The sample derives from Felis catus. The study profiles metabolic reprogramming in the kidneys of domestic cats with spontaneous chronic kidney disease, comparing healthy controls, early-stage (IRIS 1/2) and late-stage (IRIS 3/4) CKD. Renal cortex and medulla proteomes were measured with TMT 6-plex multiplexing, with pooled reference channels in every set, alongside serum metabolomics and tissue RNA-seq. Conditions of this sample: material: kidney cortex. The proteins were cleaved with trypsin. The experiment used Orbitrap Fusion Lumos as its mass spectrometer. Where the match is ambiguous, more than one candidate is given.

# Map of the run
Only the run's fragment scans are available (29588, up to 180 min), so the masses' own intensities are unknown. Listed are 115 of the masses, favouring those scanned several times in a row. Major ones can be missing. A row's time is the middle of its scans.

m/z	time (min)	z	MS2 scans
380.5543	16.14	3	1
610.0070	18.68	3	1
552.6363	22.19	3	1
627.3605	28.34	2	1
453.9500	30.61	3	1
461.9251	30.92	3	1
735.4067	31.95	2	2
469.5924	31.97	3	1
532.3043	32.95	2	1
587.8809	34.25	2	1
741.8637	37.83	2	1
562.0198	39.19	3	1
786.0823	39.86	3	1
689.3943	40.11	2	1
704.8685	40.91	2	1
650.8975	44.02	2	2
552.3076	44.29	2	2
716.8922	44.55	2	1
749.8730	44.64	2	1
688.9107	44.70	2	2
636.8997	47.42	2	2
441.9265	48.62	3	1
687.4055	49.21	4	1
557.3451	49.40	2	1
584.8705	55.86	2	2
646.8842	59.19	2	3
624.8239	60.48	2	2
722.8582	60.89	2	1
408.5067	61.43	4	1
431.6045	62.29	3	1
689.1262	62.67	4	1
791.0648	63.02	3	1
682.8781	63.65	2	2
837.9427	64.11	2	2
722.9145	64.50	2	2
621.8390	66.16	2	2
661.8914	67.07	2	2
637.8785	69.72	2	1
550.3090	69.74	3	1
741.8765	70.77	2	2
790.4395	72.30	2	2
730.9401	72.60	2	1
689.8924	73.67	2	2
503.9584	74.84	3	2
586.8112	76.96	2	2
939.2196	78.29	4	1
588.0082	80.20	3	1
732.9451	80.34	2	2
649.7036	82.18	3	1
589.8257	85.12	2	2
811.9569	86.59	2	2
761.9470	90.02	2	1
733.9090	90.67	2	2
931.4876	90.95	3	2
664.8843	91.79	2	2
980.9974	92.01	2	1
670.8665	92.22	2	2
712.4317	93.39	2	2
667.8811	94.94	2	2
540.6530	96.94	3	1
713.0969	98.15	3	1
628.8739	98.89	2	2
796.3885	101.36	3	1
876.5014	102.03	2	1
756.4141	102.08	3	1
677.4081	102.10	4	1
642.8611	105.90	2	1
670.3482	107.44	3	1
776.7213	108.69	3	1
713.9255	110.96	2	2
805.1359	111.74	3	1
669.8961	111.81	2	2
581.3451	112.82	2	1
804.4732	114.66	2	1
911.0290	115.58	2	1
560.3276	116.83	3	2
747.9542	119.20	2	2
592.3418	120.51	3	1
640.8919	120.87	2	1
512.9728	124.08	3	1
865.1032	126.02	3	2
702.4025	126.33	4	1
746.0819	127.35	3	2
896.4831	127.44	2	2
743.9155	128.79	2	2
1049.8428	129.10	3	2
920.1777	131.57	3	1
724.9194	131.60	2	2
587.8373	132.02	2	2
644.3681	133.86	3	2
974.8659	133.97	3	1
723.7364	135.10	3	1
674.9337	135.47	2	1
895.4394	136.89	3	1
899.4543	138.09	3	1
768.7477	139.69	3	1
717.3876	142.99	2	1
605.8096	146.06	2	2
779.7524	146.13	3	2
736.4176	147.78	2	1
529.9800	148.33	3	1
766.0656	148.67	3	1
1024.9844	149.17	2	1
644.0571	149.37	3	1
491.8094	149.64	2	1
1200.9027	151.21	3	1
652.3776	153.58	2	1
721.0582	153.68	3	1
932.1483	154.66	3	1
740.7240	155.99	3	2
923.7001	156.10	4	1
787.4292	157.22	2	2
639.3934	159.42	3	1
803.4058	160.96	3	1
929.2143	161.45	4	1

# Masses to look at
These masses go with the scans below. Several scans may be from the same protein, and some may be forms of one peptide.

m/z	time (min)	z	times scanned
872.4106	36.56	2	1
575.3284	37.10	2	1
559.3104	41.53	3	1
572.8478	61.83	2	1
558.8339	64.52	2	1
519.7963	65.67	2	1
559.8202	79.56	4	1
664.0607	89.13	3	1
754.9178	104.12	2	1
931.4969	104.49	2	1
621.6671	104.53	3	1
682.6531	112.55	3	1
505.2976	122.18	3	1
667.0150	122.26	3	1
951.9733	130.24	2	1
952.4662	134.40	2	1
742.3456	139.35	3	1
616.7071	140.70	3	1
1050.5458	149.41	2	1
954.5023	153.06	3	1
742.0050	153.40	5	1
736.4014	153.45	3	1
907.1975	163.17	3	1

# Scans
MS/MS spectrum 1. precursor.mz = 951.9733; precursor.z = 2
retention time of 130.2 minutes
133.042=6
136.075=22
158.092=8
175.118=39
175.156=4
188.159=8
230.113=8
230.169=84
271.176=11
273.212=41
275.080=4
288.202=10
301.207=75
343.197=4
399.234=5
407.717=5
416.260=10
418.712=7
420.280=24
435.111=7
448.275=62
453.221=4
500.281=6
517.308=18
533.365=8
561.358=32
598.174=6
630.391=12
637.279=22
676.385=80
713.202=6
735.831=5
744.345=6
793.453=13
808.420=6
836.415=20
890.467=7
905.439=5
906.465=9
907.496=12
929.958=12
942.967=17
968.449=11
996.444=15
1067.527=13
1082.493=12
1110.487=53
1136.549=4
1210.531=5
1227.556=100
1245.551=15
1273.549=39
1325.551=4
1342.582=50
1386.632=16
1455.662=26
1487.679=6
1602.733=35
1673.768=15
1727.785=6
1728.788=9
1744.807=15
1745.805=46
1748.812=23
Sequence: (tmt)-AFLDC(cam)C(cam)NYITQLR (99%)
Source protein: Complement C3 (C3, A0ABI8ASK7)
Interpreted peaks: 1227.556 y9; 230.169 intact tag; 676.385 b4; 301.207 b1; 448.275 b2; 1110.487 b7; 1342.582 y10; 273.212 a1; 1273.549 b8; 175.118 y1; 1602.733 y12; 561.358 b3; 1455.662 y11; 420.280 a2; 136.075 immonium Y; 836.415 b5; 517.308 y4; 942.967 prec-H2O²⁺; 1386.632 b9; 1245.551 a8; 996.444 b6; 1067.527 y8; 793.453 y6; 907.496 y7; 630.391 y5; 1082.493 a7; 968.449 a6; 271.176 y2-NH3; 288.202 y2; 416.260 y3; 158.092 y1-NH3; 533.365 a3; 230.113 int(TQ); 435.111 int(C(cam)C(cam)N); 890.467 y7-NH3; 500.281 y4-NH3; 133.042 immonium C(cam); 808.420 a5; 1487.679 b10; 598.174 int(C(cam)C(cam)NY); 1210.531 y9-NH3; 399.234 y3-NH3; 275.080 int(C(cam)N); 1325.551 y10-NH3; 343.197 int(ITQ)

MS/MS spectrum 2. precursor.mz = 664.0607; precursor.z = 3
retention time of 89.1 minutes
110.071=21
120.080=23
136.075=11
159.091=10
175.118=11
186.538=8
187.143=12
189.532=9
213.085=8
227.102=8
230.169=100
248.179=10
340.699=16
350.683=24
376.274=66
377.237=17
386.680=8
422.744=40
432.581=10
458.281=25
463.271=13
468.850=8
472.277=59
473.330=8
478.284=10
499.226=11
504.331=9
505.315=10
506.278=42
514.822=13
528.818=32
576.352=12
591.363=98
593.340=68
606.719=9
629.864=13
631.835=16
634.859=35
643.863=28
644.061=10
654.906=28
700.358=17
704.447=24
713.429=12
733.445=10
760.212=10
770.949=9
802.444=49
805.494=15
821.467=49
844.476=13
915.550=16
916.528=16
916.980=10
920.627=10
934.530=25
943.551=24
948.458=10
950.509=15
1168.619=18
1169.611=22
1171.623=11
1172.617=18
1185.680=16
Sequence: (tmt)-RGNVSTVIETISQK(tmt) (99%)
Source protein: Acyl-CoA dehydrogenase family member 9 (ACAD9, A0ABI7WV79)
Interpreted peaks: 230.169 intact tag; 591.363 y3; 593.340 b9²⁺; 376.274 y1; 472.277 b7²⁺; 422.744 b6²⁺; 634.859 b10-H2O²⁺; 528.818 b8²⁺; 643.863 b10²⁺; 934.530 y6; 704.447 y4; 943.551 b7; 916.528 y6-H2O; 915.550 a7; 1185.680 b9; 805.494 y5; 463.271 b7-H2O²⁺; 844.476 b6; 504.331 y2

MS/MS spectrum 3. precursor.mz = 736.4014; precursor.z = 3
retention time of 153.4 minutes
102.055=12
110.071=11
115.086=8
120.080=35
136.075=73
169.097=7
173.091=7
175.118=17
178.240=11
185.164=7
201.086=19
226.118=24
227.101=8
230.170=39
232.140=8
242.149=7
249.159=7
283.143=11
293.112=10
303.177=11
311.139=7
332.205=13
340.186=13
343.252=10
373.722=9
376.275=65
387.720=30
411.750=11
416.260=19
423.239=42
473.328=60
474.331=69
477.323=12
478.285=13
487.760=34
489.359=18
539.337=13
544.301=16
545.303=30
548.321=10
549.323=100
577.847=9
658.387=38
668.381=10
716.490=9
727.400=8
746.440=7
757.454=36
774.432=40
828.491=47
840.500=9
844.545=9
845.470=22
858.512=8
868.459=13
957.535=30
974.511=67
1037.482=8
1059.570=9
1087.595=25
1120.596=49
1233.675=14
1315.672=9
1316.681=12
Sequence: (tmt)-FTAPQAELYEAVLEIQR (99%)
Source protein: Aminopeptidase P N-terminal domain-containing protein (XPNPEP3, A0ABI8ACG2)
Interpreted peaks: 549.323 b3; 136.075 immonium Y; 974.511 b7; 1120.596 y9; 828.491 y7; 774.432 b5; 230.170 intact tag; 658.387 y5; 757.454 y6; 120.080 immonium F; 957.535 y8; 545.303 y4; 1087.595 b8; 226.118 int(PQ); 845.470 b6; 416.260 y3; 201.086 int(AE); 175.118 y1; 1233.675 y10; 478.285 b2; 102.055 immonium E; 303.177 y2; 293.112 int(YE); 746.440 a5; 242.149 int(IQ); 173.091 int(TA); 169.097 int(AP)

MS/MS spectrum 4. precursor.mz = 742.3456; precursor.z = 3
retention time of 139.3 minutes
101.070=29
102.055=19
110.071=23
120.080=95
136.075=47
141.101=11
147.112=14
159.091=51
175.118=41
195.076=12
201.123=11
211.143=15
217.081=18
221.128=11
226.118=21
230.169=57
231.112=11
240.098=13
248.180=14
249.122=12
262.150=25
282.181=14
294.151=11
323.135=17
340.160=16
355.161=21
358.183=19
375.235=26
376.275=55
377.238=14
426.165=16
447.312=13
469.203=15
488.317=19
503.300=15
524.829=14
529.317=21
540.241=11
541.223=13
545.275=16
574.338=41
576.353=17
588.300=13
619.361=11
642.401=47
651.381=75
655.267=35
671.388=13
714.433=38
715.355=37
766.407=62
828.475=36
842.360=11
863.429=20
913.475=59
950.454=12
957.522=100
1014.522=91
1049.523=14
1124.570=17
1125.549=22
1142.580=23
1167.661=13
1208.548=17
Sequence: NPQEADWNQQTFDYLLSR (99%)
Source protein: D-amino-acid oxidase (DAO, A0ABI8ACL7)
Interpreted peaks: 120.080 immonium F; 1014.522 y8; 651.381 y5; 766.407 y6; 913.475 y7; 159.091 immonium W; 136.075 immonium Y; 175.118 y1; 655.267 b6; 101.070 immonium Q; 375.235 y3; 262.150 y2; 1142.580 y9; 1125.549 y9-NH3; 355.161 int(PQE); 226.118 int(PQ); 488.317 y4; 102.055 immonium E; 323.135 b3-NH3; 1124.570 y9-H2O; 426.165 int(FDY); 340.160 b3; 469.203 b4; 541.223 int(PQEAD); 249.122 int(TF); 195.076 b2-NH3; 540.241 b5; 221.128 int(TF-CO); 201.123 int(LS); 231.112 int(TF-H2O)

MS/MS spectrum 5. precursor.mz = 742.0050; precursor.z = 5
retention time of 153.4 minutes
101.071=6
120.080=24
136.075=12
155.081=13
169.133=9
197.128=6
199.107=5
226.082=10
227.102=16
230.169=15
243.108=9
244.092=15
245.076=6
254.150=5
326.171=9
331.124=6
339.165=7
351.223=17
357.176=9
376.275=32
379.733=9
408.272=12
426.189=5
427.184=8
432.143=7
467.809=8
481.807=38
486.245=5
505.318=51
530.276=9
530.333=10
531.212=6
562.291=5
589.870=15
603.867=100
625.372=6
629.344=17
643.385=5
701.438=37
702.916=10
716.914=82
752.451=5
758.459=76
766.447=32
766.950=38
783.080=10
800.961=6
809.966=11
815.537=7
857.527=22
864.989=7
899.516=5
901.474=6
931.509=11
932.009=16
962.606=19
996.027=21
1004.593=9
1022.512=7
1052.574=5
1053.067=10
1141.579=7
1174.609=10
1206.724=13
Sequence: (tmt)-K(tmt)EVFPFPEVSQDELNEINQFVGPVEK(tmt) (99%)
Source protein: Acyl-CoA dehydrogenase family member 9 (ACAD9, A0ABI7WV79)
Interpreted peaks: 603.867 b6²⁺; 716.914 b8²⁺; 758.459 y5; 505.318 y2; 766.950 b9²⁺ isotope; 481.807 b4²⁺; 701.438 y4; 376.275 y1; 766.447 b9²⁺; 120.080 immonium F; 857.527 y6; 996.027 b13²⁺; 962.606 b4; 351.223 y4²⁺; 932.009 b12²⁺ isotope; 227.102 int(PE); 230.169 intact tag; 244.092 int(QD); 1206.724 b6; 155.081 int(GP); 408.272 b3²⁺; 931.509 b12²⁺; 809.966 b10²⁺; 530.333 b5²⁺; 1053.067 b14²⁺ isotope; 379.733 y5²⁺; 357.176 int(ELN); 1004.593 y7; 169.133 int(PV-CO); 326.171 int(PEV); 243.108 int(NQ); 864.989 b11-H2O²⁺; 339.165 int(ELN-H2O); 815.537 b3; 197.128 int(PV); 101.071 immonium Q; 800.961 b10-H2O²⁺; 331.124 int(SQD); 245.076 int(DE); 254.150 int(VGP); 643.385 b7-H2O²⁺; 199.107 int(PE-CO); 1052.574 b14²⁺

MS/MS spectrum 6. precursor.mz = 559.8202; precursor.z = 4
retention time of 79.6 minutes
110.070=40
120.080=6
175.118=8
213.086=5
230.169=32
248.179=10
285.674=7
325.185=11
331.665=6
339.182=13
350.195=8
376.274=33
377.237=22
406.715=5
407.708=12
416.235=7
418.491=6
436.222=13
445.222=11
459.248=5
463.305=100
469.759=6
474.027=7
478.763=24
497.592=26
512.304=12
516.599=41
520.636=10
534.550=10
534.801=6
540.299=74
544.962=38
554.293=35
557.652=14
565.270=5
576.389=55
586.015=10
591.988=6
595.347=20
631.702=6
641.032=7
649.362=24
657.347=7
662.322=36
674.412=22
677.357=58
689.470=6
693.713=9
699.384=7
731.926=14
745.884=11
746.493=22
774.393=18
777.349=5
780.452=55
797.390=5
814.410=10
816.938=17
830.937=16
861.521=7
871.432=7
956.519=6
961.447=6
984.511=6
Sequence: (tmt)-FYHPDK(tmt)EDGLLSK(tmt) (99%)
Source protein: Complement C3 (C3, A0ABI8ASK7)
Interpreted peaks: 463.305 y2; 540.299 b2; 677.357 b3; 576.389 y3; 780.452 y10²⁺; 516.599 b9³⁺; 110.070 immonium H; 554.293 b10³⁺; 376.274 y1; 230.169 intact tag; 497.592 b8³⁺; 649.362 a3; 674.412 y8²⁺; 377.237 b1; 746.493 y5; 774.393 b9²⁺; 830.937 b10²⁺; 731.926 y9²⁺; 339.182 b3²⁺; 512.304 a2; 445.222 b5²⁺; 745.884 b8²⁺; 814.410 int(PDK(tmt)ED); 520.636 y10³⁺; 416.235 b6³⁺; 699.384 int(PDK(tmt)E); 871.432 b5-H2O; 861.521 y6; 120.080 immonium F; 689.470 y4; 591.988 b11³⁺; 213.086 int(PD); 459.248 b7³⁺

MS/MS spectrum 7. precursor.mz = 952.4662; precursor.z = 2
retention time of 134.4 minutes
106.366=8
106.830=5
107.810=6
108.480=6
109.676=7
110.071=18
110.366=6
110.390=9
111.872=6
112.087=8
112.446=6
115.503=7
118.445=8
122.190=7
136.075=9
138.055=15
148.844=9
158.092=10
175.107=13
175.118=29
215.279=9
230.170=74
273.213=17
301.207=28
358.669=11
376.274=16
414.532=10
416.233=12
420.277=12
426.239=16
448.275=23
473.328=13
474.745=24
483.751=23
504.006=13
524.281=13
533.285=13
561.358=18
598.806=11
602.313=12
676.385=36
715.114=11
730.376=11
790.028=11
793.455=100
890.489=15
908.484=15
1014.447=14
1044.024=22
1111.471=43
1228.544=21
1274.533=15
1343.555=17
Relative to scan 1, this peptide measures about 0.99 Da heavier. Recurring here: scan 1's b1, b2, b3, b4, y1 and y6. Moved by the same mass: scan 1's b7 to 1111.471, b8 to 1274.533, y7 to 908.484, y9 to 1228.544.
Sequence: (tmt)-AFLDC(cam)C(cam)N(deam)YITQLR (99%)
Source protein: Complement C3 (C3, A0ABI8ASK7)
Interpreted peaks: 793.455 y6; 230.170 intact tag; 1111.471 b7; 676.385 b4; 175.118 y1; 301.207 b1; 448.275 b2; 1228.544 y9; 561.358 b3; 273.213 a1; 1274.533 b8; 908.484 y7; 420.277 a2; 158.092 y1-NH3; 136.075 immonium Y; 112.087 immonium R-NH3

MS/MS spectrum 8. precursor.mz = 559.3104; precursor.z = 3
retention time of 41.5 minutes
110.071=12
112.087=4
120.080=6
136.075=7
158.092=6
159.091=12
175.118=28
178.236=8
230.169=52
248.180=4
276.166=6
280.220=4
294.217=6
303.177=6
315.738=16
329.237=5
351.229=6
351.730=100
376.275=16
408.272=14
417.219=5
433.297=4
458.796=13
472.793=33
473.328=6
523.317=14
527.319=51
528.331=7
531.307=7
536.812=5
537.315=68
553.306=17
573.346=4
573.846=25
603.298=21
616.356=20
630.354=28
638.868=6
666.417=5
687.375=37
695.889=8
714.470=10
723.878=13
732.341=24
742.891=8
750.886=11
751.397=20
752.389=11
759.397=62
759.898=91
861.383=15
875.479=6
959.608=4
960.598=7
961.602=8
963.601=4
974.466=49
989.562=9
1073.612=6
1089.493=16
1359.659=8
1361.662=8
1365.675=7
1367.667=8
Sequence: (tmt)-K(tmt)DLEEWNQR (99%)
Source protein: Clathrin light chain (CLTB, A0ABI7ZNC8)
Interpreted peaks: 351.730 b2²⁺; 537.315 b5²⁺; 230.169 intact tag; 974.466 y7; 687.375 b7²⁺; 472.793 b4²⁺; 175.118 y1; 630.354 b6²⁺; 732.341 y5; 603.298 y4; 751.397 b8²⁺; 553.306 prec-H2O³⁺; 1089.493 y8; 861.383 y6; 408.272 b3²⁺; 159.091 immonium W; 742.891 b8-NH3²⁺; 294.217 b1²⁺; 1073.612 b5; 158.092 y1-NH3; 303.177 y2; 417.219 y3; 112.087 immonium R-NH3

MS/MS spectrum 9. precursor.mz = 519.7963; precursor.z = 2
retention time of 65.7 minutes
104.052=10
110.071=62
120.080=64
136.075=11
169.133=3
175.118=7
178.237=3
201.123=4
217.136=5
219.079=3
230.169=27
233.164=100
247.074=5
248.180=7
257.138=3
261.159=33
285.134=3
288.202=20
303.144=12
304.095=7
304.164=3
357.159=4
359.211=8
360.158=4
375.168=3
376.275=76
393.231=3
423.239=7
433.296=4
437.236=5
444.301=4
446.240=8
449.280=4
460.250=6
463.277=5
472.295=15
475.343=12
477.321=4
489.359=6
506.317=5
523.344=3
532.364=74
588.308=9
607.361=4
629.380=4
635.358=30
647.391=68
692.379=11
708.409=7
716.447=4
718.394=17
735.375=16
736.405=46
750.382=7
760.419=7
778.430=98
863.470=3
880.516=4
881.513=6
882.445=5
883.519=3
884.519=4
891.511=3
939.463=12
Sequence: FIMDGVK(tmt) (99%)
Source protein: Complement C3 (C3, A0ABI8ASK7)
Interpreted peaks: 233.164 a2; 778.430 y5; 376.275 y1; 532.364 y3; 647.391 y4; 120.080 immonium F; 261.159 b2; 230.169 intact tag; 475.343 y2; 104.052 immonium M; 304.095 int(MDG); 760.419 y5-H2O; 247.074 int(MD); 360.158 int(IMD); 629.380 y4-H2O; 891.511 y6; 219.079 int(MD-CO)

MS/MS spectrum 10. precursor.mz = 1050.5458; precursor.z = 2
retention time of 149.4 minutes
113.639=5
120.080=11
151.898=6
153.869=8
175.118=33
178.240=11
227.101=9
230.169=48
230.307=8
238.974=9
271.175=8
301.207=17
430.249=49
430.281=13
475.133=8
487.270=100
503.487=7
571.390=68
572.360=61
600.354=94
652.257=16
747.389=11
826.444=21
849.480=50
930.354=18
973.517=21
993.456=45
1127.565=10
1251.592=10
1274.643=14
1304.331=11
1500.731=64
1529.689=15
Sequence: (tmt)-AEGIPEFYDYDVALIR (99%)
Source protein: Complement factor B (CFB, A0ABI7YSR0)
Interpreted peaks: 487.270 b3; 600.354 b4; 571.390 y5; 1500.731 y12; 572.360 a4; 849.480 y7; 430.249 b2; 230.169 intact tag; 175.118 y1; 973.517 b7; 826.444 b6; 301.207 b1; 652.257 int(PEFYD); 1529.689 b11; 1274.643 y10; 120.080 immonium F; 1127.565 y9; 1251.592 b9; 227.101 int(PE); 271.175 y2-NH3

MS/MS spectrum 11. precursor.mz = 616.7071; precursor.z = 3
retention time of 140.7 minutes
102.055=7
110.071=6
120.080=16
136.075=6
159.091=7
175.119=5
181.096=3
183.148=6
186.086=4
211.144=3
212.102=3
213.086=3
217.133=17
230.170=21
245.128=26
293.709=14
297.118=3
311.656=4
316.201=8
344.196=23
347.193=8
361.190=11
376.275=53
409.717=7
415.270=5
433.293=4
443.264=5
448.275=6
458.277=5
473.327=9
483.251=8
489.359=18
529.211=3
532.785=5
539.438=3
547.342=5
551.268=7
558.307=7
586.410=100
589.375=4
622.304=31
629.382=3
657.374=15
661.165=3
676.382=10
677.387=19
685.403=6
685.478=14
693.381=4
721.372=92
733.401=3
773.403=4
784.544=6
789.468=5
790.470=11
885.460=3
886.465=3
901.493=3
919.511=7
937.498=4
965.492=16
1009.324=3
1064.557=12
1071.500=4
Sequence: (tmt)-SSM(ox)AVPFVVVPLK(tmt) (99%)
Source protein: Complement C3 (C3, A0ABI8ASK7)
Interpreted peaks: 586.410 y3; 721.372 b5; 376.275 y1; 622.304 b4; 245.128 int(PF); 344.196 int(VPF); 230.170 intact tag; 489.359 y2; 217.133 int(PF-CO); 965.492 b7; 120.080 immonium F; 657.374 b5-CH4SO; 685.478 y4; 293.709 y3²⁺; 1064.557 b8; 551.268 b3; 558.307 b4-CH4SO; 183.148 int(PL-CO); 784.544 y5; 443.264 int(VPFV); 693.381 a5; 937.498 a7; 901.493 b7-CH4SO; 211.144 int(PL)

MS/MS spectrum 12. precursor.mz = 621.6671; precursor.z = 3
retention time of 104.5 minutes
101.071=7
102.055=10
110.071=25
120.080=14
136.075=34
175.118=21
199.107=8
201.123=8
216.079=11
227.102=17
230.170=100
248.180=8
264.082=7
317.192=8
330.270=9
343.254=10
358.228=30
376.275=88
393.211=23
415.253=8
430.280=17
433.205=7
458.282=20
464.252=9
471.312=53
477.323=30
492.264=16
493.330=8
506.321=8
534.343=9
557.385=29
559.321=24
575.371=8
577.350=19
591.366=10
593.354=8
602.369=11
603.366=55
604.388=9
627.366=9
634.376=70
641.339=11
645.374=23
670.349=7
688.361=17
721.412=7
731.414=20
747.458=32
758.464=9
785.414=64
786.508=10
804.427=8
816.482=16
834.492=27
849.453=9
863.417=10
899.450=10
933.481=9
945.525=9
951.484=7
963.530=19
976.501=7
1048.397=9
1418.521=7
Sequence: (tmt)-QIYLSENPEEIAAR as its M+1 isotope (99%)
Source protein: Adaptor protein, phosphotyrosine interacting with PH domain and leucine zipper 1 (APPL1, A0ABI7ZPM7)
Interpreted peaks: 230.170 intact tag; 634.376 b3; 785.414 y7; 471.312 b2; 136.075 immonium Y; 747.458 b4; 358.228 b1; 834.492 b5; 559.321 y5; 393.211 y7²⁺; 175.118 y1; 963.530 b6; 430.280 y4; 688.361 y6; 816.482 b5-H2O; 899.450 y8; 102.055 immonium E; 945.525 b6-H2O; 317.192 y3; 670.349 y6-H2O; 101.071 immonium Q

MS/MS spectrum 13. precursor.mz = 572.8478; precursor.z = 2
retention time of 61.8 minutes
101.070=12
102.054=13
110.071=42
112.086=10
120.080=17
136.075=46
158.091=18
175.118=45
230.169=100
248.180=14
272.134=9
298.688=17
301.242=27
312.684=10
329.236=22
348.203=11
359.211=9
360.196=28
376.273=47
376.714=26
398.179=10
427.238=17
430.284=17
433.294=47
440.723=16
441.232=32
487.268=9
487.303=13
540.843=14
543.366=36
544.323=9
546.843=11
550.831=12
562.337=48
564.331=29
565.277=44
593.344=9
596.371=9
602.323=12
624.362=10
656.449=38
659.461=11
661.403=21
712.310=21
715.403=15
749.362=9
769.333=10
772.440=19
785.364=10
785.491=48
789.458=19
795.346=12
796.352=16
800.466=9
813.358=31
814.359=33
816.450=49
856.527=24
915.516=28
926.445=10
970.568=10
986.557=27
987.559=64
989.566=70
Sequence: (tmt)-VTLLEANR (99%)
Source protein: Formin like 2 (FMNL2, A0ABI7XUX3)
Interpreted peaks: 230.169 intact tag; 816.450 y7; 785.491 b5; 175.118 y1; 656.449 b4; 543.366 b3; 564.331 prec-NH3²⁺; 360.196 y3; 301.242 a1; 856.527 b6; 329.236 b1; 158.091 y1-NH3; 430.284 b2; 715.403 y6; 102.054 immonium E; 602.323 y5; 970.568 b7; 112.086 immonium R-NH3; 272.134 y2-NH3

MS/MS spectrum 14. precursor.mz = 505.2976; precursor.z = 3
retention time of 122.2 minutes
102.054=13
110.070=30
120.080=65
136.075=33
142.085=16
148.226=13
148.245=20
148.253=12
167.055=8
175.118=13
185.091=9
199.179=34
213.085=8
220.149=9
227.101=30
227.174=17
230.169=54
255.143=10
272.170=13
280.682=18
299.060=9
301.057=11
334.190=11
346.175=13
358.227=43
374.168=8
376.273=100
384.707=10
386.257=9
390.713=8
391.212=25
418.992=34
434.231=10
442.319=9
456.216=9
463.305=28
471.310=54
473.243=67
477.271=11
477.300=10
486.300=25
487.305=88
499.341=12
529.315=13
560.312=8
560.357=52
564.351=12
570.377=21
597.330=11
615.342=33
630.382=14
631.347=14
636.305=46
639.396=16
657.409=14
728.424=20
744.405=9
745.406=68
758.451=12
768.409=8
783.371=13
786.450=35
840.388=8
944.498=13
Sequence: (tmt)-QLVSELETLPR (99%)
Source protein: Coiled-coil domain-containing protein 22 (CCDC22, A0ABI7W8B4)
Interpreted peaks: 471.310 b2; 230.169 intact tag; 358.227 b1; 786.450 b5; 615.342 y5; 486.300 y4; 570.377 b3; 728.424 y6; 639.396 b4-H2O; 657.409 b4; 102.054 immonium E; 944.498 y8; 272.170 y2; 175.118 y1; 758.451 a5; 597.330 y5-H2O; 255.143 y2-NH3

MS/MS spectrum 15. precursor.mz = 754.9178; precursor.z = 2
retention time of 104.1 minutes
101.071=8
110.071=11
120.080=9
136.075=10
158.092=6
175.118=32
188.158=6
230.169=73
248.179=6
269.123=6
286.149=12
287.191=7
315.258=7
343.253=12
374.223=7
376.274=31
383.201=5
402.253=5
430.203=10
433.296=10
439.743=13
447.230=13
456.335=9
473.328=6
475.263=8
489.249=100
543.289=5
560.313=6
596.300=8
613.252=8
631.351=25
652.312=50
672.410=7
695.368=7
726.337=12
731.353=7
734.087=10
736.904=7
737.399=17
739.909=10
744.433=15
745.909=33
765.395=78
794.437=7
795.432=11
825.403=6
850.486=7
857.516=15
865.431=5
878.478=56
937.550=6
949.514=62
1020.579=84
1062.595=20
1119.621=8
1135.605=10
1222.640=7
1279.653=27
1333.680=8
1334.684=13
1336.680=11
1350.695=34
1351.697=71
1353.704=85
Sequence: (tmt)-GSDYLIALGSQR (99%)
Source protein: Pyridoxal kinase (PDXK, A0ABI7XNQ4)
Interpreted peaks: 489.249 b3; 1020.579 y9; 765.395 b5; 230.169 intact tag; 949.514 b7; 878.478 b6; 652.312 b4; 745.909 prec-H2O²⁺; 175.118 y1; 631.351 y6; 1062.595 b8; 737.399 a5; 744.433 y7; 857.516 y8; 447.230 y4; 286.149 y2-NH3; 430.203 y4-NH3; 1135.605 y10; 136.075 immonium Y; 1119.621 b9; 101.071 immonium Q; 1222.640 y11; 287.191 b1; 374.223 b2; 850.486 a6; 158.092 y1-NH3; 560.313 y5; 543.289 y5-NH3

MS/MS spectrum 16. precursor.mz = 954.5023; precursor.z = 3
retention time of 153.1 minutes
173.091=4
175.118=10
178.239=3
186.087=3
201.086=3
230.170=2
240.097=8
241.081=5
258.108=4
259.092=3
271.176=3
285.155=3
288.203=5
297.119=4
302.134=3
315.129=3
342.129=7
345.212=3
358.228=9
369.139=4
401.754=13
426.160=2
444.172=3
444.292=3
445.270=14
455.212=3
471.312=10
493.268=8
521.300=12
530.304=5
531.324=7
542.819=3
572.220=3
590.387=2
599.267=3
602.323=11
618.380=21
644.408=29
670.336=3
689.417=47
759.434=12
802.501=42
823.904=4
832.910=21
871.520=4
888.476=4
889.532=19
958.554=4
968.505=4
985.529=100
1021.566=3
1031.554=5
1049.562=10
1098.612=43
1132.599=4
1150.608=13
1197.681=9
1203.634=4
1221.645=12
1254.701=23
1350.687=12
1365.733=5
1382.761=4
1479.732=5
Sequence: (tmt)-QLFALSC(cam)TAEEQGVLPEDLSGVIR (99%)
Source protein: Guanine nucleotide-binding protein G(i) subunit alpha-2 (GNAI2, A0ABI8ARD0)
Interpreted peaks: 985.529 y9; 689.417 b4; 1098.612 y10; 802.501 b5; 644.408 y6; 1254.701 y12; 618.380 b3; 889.532 b6; 1150.608 b8; 1221.645 b9; 759.434 y7; 1350.687 b10; 1049.562 b7; 471.312 b2; 175.118 y1; 358.228 b1; 1197.681 y11; 493.268 y9²⁺; 240.097 int(EQ-H2O); 531.324 y5; 342.129 int(PED); 1365.733 y13-NH3; 241.081 int(EE-H2O); 288.203 y2; 1479.732 b11; 1031.554 b7-H2O; 1382.761 y13; 888.476 y8; 1132.599 b8-H2O; 871.520 b6-H2O; 968.505 y9-NH3; 1203.634 b9-H2O; 258.108 int(EQ); 173.091 int(TA); 297.119 int(EQG-H2O); 201.086 int(AE); 444.292 y4; 302.134 int(TAE); 1021.566 a7; 186.087 int(QG); 285.155 int(QGV); 259.092 int(EE); 315.129 int(EQG); 455.212 int(LPED); 271.176 y2-NH3; 599.267 int(PEDLSG); 444.172 int(EEQG); 230.170 intact tag; 590.387 a3

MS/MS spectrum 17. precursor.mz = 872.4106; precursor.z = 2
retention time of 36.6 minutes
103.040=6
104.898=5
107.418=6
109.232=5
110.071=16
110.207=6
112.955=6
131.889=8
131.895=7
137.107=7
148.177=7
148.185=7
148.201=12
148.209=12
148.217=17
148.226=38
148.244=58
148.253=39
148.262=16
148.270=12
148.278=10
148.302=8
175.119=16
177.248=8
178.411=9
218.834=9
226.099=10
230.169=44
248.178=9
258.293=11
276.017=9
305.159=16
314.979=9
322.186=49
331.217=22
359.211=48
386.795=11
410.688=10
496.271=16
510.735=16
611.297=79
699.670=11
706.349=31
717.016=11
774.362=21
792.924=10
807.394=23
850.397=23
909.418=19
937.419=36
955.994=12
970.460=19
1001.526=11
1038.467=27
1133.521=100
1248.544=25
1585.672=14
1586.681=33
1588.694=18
Sequence: (tmt)-EHDYYTPTGEFR (99%)
Source protein: Dolichyl-diphosphooligosaccharide--protein glycosyltransferase subunit STT3A (STT3A, A0ABI7XW83)
Interpreted peaks: 1133.521 y9; 611.297 b3; 322.186 y2; 359.211 b1; 230.169 intact tag; 937.419 b5; 706.349 y6; 1038.467 b6; 1248.544 y10; 807.394 y7; 331.217 a1; 774.362 b4; 970.460 y8; 110.071 immonium H; 305.159 y2-NH3; 496.271 b2; 510.735 b6-H2O²⁺; 175.119 y1

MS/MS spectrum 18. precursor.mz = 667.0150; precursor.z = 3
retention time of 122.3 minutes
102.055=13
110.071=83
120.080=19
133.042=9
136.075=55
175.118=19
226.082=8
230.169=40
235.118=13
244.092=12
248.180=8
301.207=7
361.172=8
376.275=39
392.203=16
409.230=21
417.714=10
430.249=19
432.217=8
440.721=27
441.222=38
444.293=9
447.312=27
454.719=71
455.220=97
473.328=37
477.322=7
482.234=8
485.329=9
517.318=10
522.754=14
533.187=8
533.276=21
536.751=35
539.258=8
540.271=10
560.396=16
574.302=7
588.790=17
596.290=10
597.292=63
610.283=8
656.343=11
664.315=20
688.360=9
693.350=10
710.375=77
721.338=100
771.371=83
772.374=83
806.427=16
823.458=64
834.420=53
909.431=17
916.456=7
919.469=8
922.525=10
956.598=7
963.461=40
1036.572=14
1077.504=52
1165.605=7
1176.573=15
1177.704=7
Sequence: (tmt)-SSEMGIENVILGMPHR (99%)
Source protein: oxoglutarate dehydrogenase (succinyl-transferring) (OGDHL, A0ABI7WQU9)
Interpreted peaks: 721.338 b5; 110.071 immonium H; 710.375 y6; 823.458 y7; 597.292 y5; 834.420 b6; 1077.504 b8; 963.461 b7; 230.169 intact tag; 533.276 b3; 409.230 y3; 664.315 b4; 175.118 y1; 806.427 y7-NH3; 392.203 y3-NH3; 1176.573 b9; 1036.572 y9; 102.055 immonium E; 235.118 int(PH); 244.092 int(EN); 922.525 y8; 693.350 y6-NH3; 540.271 y4; 226.082 int(EN-H2O); 574.302 y10-H2O²⁺; 1165.605 y10

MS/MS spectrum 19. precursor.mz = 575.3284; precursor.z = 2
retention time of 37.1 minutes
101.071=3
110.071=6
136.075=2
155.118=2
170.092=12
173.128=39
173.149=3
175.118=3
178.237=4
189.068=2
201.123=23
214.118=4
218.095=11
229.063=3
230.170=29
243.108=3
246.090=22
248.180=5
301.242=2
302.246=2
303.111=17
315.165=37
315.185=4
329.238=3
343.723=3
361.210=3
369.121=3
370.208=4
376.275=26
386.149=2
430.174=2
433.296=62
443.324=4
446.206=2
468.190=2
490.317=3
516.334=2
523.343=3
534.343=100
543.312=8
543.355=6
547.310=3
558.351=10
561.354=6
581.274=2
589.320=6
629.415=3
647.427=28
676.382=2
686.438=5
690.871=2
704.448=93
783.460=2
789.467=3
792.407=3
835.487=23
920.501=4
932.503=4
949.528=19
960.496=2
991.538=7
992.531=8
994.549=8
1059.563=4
Sequence: TVNMGLTGK(tmt) (99%)
Source protein: Acyl-CoA dehydrogenase family member 9 (ACAD9, A0ABI7WV79)
Interpreted peaks: 534.343 y3; 704.448 y5; 433.296 y2; 173.128 a2; 315.165 b3; 230.170 intact tag; 647.427 y4; 376.275 y1; 835.487 y6; 201.123 b2; 246.090 int(NM); 949.528 y7; 303.111 int(NMG); 218.095 int(NM-CO); 686.438 y5-H2O; 932.503 y7-NH3; 214.118 int(VN); 629.415 y4-H2O; 343.723 y5-H2O²⁺; 446.206 b4; 189.068 int(MG); 516.334 y3-H2O

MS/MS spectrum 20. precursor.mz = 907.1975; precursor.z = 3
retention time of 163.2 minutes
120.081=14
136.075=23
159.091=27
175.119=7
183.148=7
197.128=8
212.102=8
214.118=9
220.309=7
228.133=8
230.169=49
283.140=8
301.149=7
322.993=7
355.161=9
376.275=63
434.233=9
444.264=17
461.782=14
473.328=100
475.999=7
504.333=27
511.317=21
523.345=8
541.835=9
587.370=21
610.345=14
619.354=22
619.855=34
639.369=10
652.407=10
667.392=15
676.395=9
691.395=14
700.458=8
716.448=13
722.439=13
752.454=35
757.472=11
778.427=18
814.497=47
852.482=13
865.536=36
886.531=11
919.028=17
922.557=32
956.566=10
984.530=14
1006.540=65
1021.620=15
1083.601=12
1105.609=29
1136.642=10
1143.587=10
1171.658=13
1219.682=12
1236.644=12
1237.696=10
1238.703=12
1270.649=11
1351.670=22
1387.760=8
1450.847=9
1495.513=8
Sequence: (tmt)-VFYLLGVDTLVVTNAAGGLNPK(tmt) (99%)
Source protein: Purine nucleoside phosphorylase (PNP, A0ABI7XWD4)
Interpreted peaks: 473.328 y2; 376.275 y1; 230.169 intact tag; 814.497 y6; 865.536 b5; 752.454 b4; 922.557 b6; 136.075 immonium Y; 587.370 y3; 919.028 y17-H2O²⁺; 1021.620 b7; 120.081 immonium F; 1171.658 y10; 1219.682 b9-H2O; 1238.703 b9 isotope; 757.472 y5; 639.369 b3; 956.566 y8; 1136.642 b8; 1237.696 b9; 676.395 y12-H2O²⁺; 700.458 y4; 212.102 int(NP); 228.133 int(LN)

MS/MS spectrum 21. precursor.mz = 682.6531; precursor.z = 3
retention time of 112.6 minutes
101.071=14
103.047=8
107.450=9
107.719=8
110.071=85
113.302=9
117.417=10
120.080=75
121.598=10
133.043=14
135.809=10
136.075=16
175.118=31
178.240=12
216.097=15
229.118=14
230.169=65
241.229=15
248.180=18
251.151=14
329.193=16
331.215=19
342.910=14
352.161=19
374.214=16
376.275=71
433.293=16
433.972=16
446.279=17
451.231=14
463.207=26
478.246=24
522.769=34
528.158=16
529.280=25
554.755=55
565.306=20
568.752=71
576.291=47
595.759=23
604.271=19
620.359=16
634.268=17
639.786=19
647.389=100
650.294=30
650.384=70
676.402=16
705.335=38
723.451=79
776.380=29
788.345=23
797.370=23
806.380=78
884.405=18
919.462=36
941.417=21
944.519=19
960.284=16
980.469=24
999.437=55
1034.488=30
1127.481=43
Sequence: (tmt)-M(ox)TN(deam)GFSGADLTEIC(cam)QR (95%)
Source protein: Transitional endoplasmic reticulum ATPase (VCP, A0ABI7XLY1)
Interpreted peaks: 806.380 y6; 120.080 immonium F; 230.169 intact tag; 576.291 y4; 1127.481 b9; 705.335 y5; 919.462 y7; 175.118 y1; 650.294 b4; 1034.488 y8; 463.207 y3; 529.280 b3-CH4SO; 478.246 b2; 797.370 b5; 941.417 b7; 884.405 b6; 216.097 int(SGA); 101.071 immonium Q; 133.043 immonium C(cam); 451.231 y7-H2O²⁺

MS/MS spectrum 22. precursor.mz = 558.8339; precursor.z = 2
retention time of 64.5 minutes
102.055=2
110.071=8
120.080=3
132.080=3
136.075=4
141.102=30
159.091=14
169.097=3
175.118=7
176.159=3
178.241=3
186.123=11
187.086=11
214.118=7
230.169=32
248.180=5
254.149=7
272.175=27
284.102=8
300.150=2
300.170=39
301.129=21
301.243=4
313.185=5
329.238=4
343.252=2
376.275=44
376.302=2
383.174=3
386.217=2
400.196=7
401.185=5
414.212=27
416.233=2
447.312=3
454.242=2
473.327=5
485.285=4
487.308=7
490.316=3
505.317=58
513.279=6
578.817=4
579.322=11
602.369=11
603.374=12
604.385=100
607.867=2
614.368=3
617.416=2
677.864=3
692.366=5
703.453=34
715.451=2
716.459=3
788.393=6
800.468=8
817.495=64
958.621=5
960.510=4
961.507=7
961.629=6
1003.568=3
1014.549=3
Sequence: IWNVVEK(tmt) (99%)
Source protein: Complement C3 (C3, A0ABI8ASK7)
Interpreted peaks: 604.385 y3; 817.495 y5; 505.317 y2; 376.275 y1; 300.170 b2; 703.453 y4; 230.169 intact tag; 272.175 a2; 414.212 b3; 301.129 int(WN); 159.091 immonium W; 186.123 int(NV-CO); 800.468 y5-NH3; 487.308 y2-H2O; 400.196 int(WNV); 214.118 int(NV); 513.279 b4; 313.185 int(NVV); 485.285 a4; 1003.568 y6; 102.055 immonium E; 386.217 a3

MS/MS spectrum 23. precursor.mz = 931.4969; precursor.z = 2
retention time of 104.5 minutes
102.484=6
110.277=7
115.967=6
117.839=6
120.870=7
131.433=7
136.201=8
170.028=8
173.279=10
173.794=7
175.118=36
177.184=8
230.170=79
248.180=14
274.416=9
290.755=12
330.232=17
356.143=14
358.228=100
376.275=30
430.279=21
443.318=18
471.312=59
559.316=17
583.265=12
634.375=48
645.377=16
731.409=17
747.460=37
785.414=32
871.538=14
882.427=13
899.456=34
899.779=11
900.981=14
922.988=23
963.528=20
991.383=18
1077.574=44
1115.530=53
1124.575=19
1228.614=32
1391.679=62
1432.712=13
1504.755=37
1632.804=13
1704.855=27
Sequence: (tmt)-QIYLSENPEEIAAR (99%)
Source protein: Adaptor protein, phosphotyrosine interacting with PH domain and leucine zipper 1 (APPL1, A0ABI7ZPM7)
Interpreted peaks: 358.228 b1; 230.170 intact tag; 1391.679 y12; 471.312 b2; 1115.530 y10; 634.375 b3; 1077.574 b7; 1504.755 y13; 747.460 b4; 175.118 y1; 899.456 y8; 1228.614 y11; 785.414 y7; 922.988 prec-NH3²⁺; 430.279 y4; 963.528 b6; 443.318 a2; 559.316 y5; 330.232 a1; 356.143 int(PEE); 882.427 y8-NH3; 1432.712 b10

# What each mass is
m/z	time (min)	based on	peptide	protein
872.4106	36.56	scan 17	(tmt)-EHDYYTPTGEFR	STT3A
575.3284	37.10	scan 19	TVNMGLTGK(tmt)	ACAD9
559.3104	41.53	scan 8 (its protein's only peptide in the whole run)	(tmt)-K(tmt)DLEEWNQR	CLTB (rests on one peptide)
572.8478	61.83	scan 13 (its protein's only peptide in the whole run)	(tmt)-VTLLEANR	FMNL2 (rests on one peptide)
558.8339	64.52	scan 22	IWNVVEK(tmt)	Complement C3 (A0ABI8ASK7)
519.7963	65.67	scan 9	FIMDGVK(tmt)	Complement C3 (A0ABI8ASK7)
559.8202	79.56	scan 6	(tmt)-FYHPDK(tmt)EDGLLSK(tmt)	Complement C3 (A0ABI8ASK7)
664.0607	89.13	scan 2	(tmt)-RGNVSTVIETISQK(tmt)	ACAD9
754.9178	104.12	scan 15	(tmt)-GSDYLIALGSQR	PDXK
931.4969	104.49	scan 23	(tmt)-QIYLSENPEEIAAR	APPL1
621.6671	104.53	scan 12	(tmt)-QIYLSENPEEIAAR as its M+1 isotope	APPL1
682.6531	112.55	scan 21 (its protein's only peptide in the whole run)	(tmt)-M(ox)TN(deam)GFSGADLTEIC(cam)QR	VCP (rests on one peptide)
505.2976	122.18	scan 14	(tmt)-QLVSELETLPR	CCDC22
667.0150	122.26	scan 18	(tmt)-SSEMGIENVILGMPHR	OGDHL
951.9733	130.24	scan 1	(tmt)-AFLDC(cam)C(cam)NYITQLR	Complement C3 (A0ABI8ASK7)
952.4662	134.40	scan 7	(tmt)-AFLDC(cam)C(cam)N(deam)YITQLR	Complement C3 (A0ABI8ASK7)
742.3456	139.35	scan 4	NPQEADWNQQTFDYLLSR	DAO
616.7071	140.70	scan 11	(tmt)-SSM(ox)AVPFVVVPLK(tmt)	Complement C3 (A0ABI8ASK7)
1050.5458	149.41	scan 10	(tmt)-AEGIPEFYDYDVALIR	CFB
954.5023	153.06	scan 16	(tmt)-QLFALSC(cam)TAEEQGVLPEDLSGVIR	GNAI2
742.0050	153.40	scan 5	(tmt)-K(tmt)EVFPFPEVSQDELNEINQFVGPVEK(tmt)	ACAD9
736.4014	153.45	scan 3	(tmt)-FTAPQAELYEAVLEIQR	XPNPEP3
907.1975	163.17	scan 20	(tmt)-VFYLLGVDTLVVTNAAGGLNPK(tmt)	PNP

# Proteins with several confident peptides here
- Scans 1, 6, 7, 9, 11 and 22: 5 peptides of Complement C3 (C3, A0ABI8ASK7). These scans cover residues 617-623, 724-736, 893-905, 921-927 and 1570-1582 of its 1741 residues.
- Scans 2, 5 and 19: 3 peptides of Acyl-CoA dehydrogenase family member 9 (ACAD9, A0ABI7WV79). These scans cover residues 51-76, 457-470 and 478-486 of its 621 residues.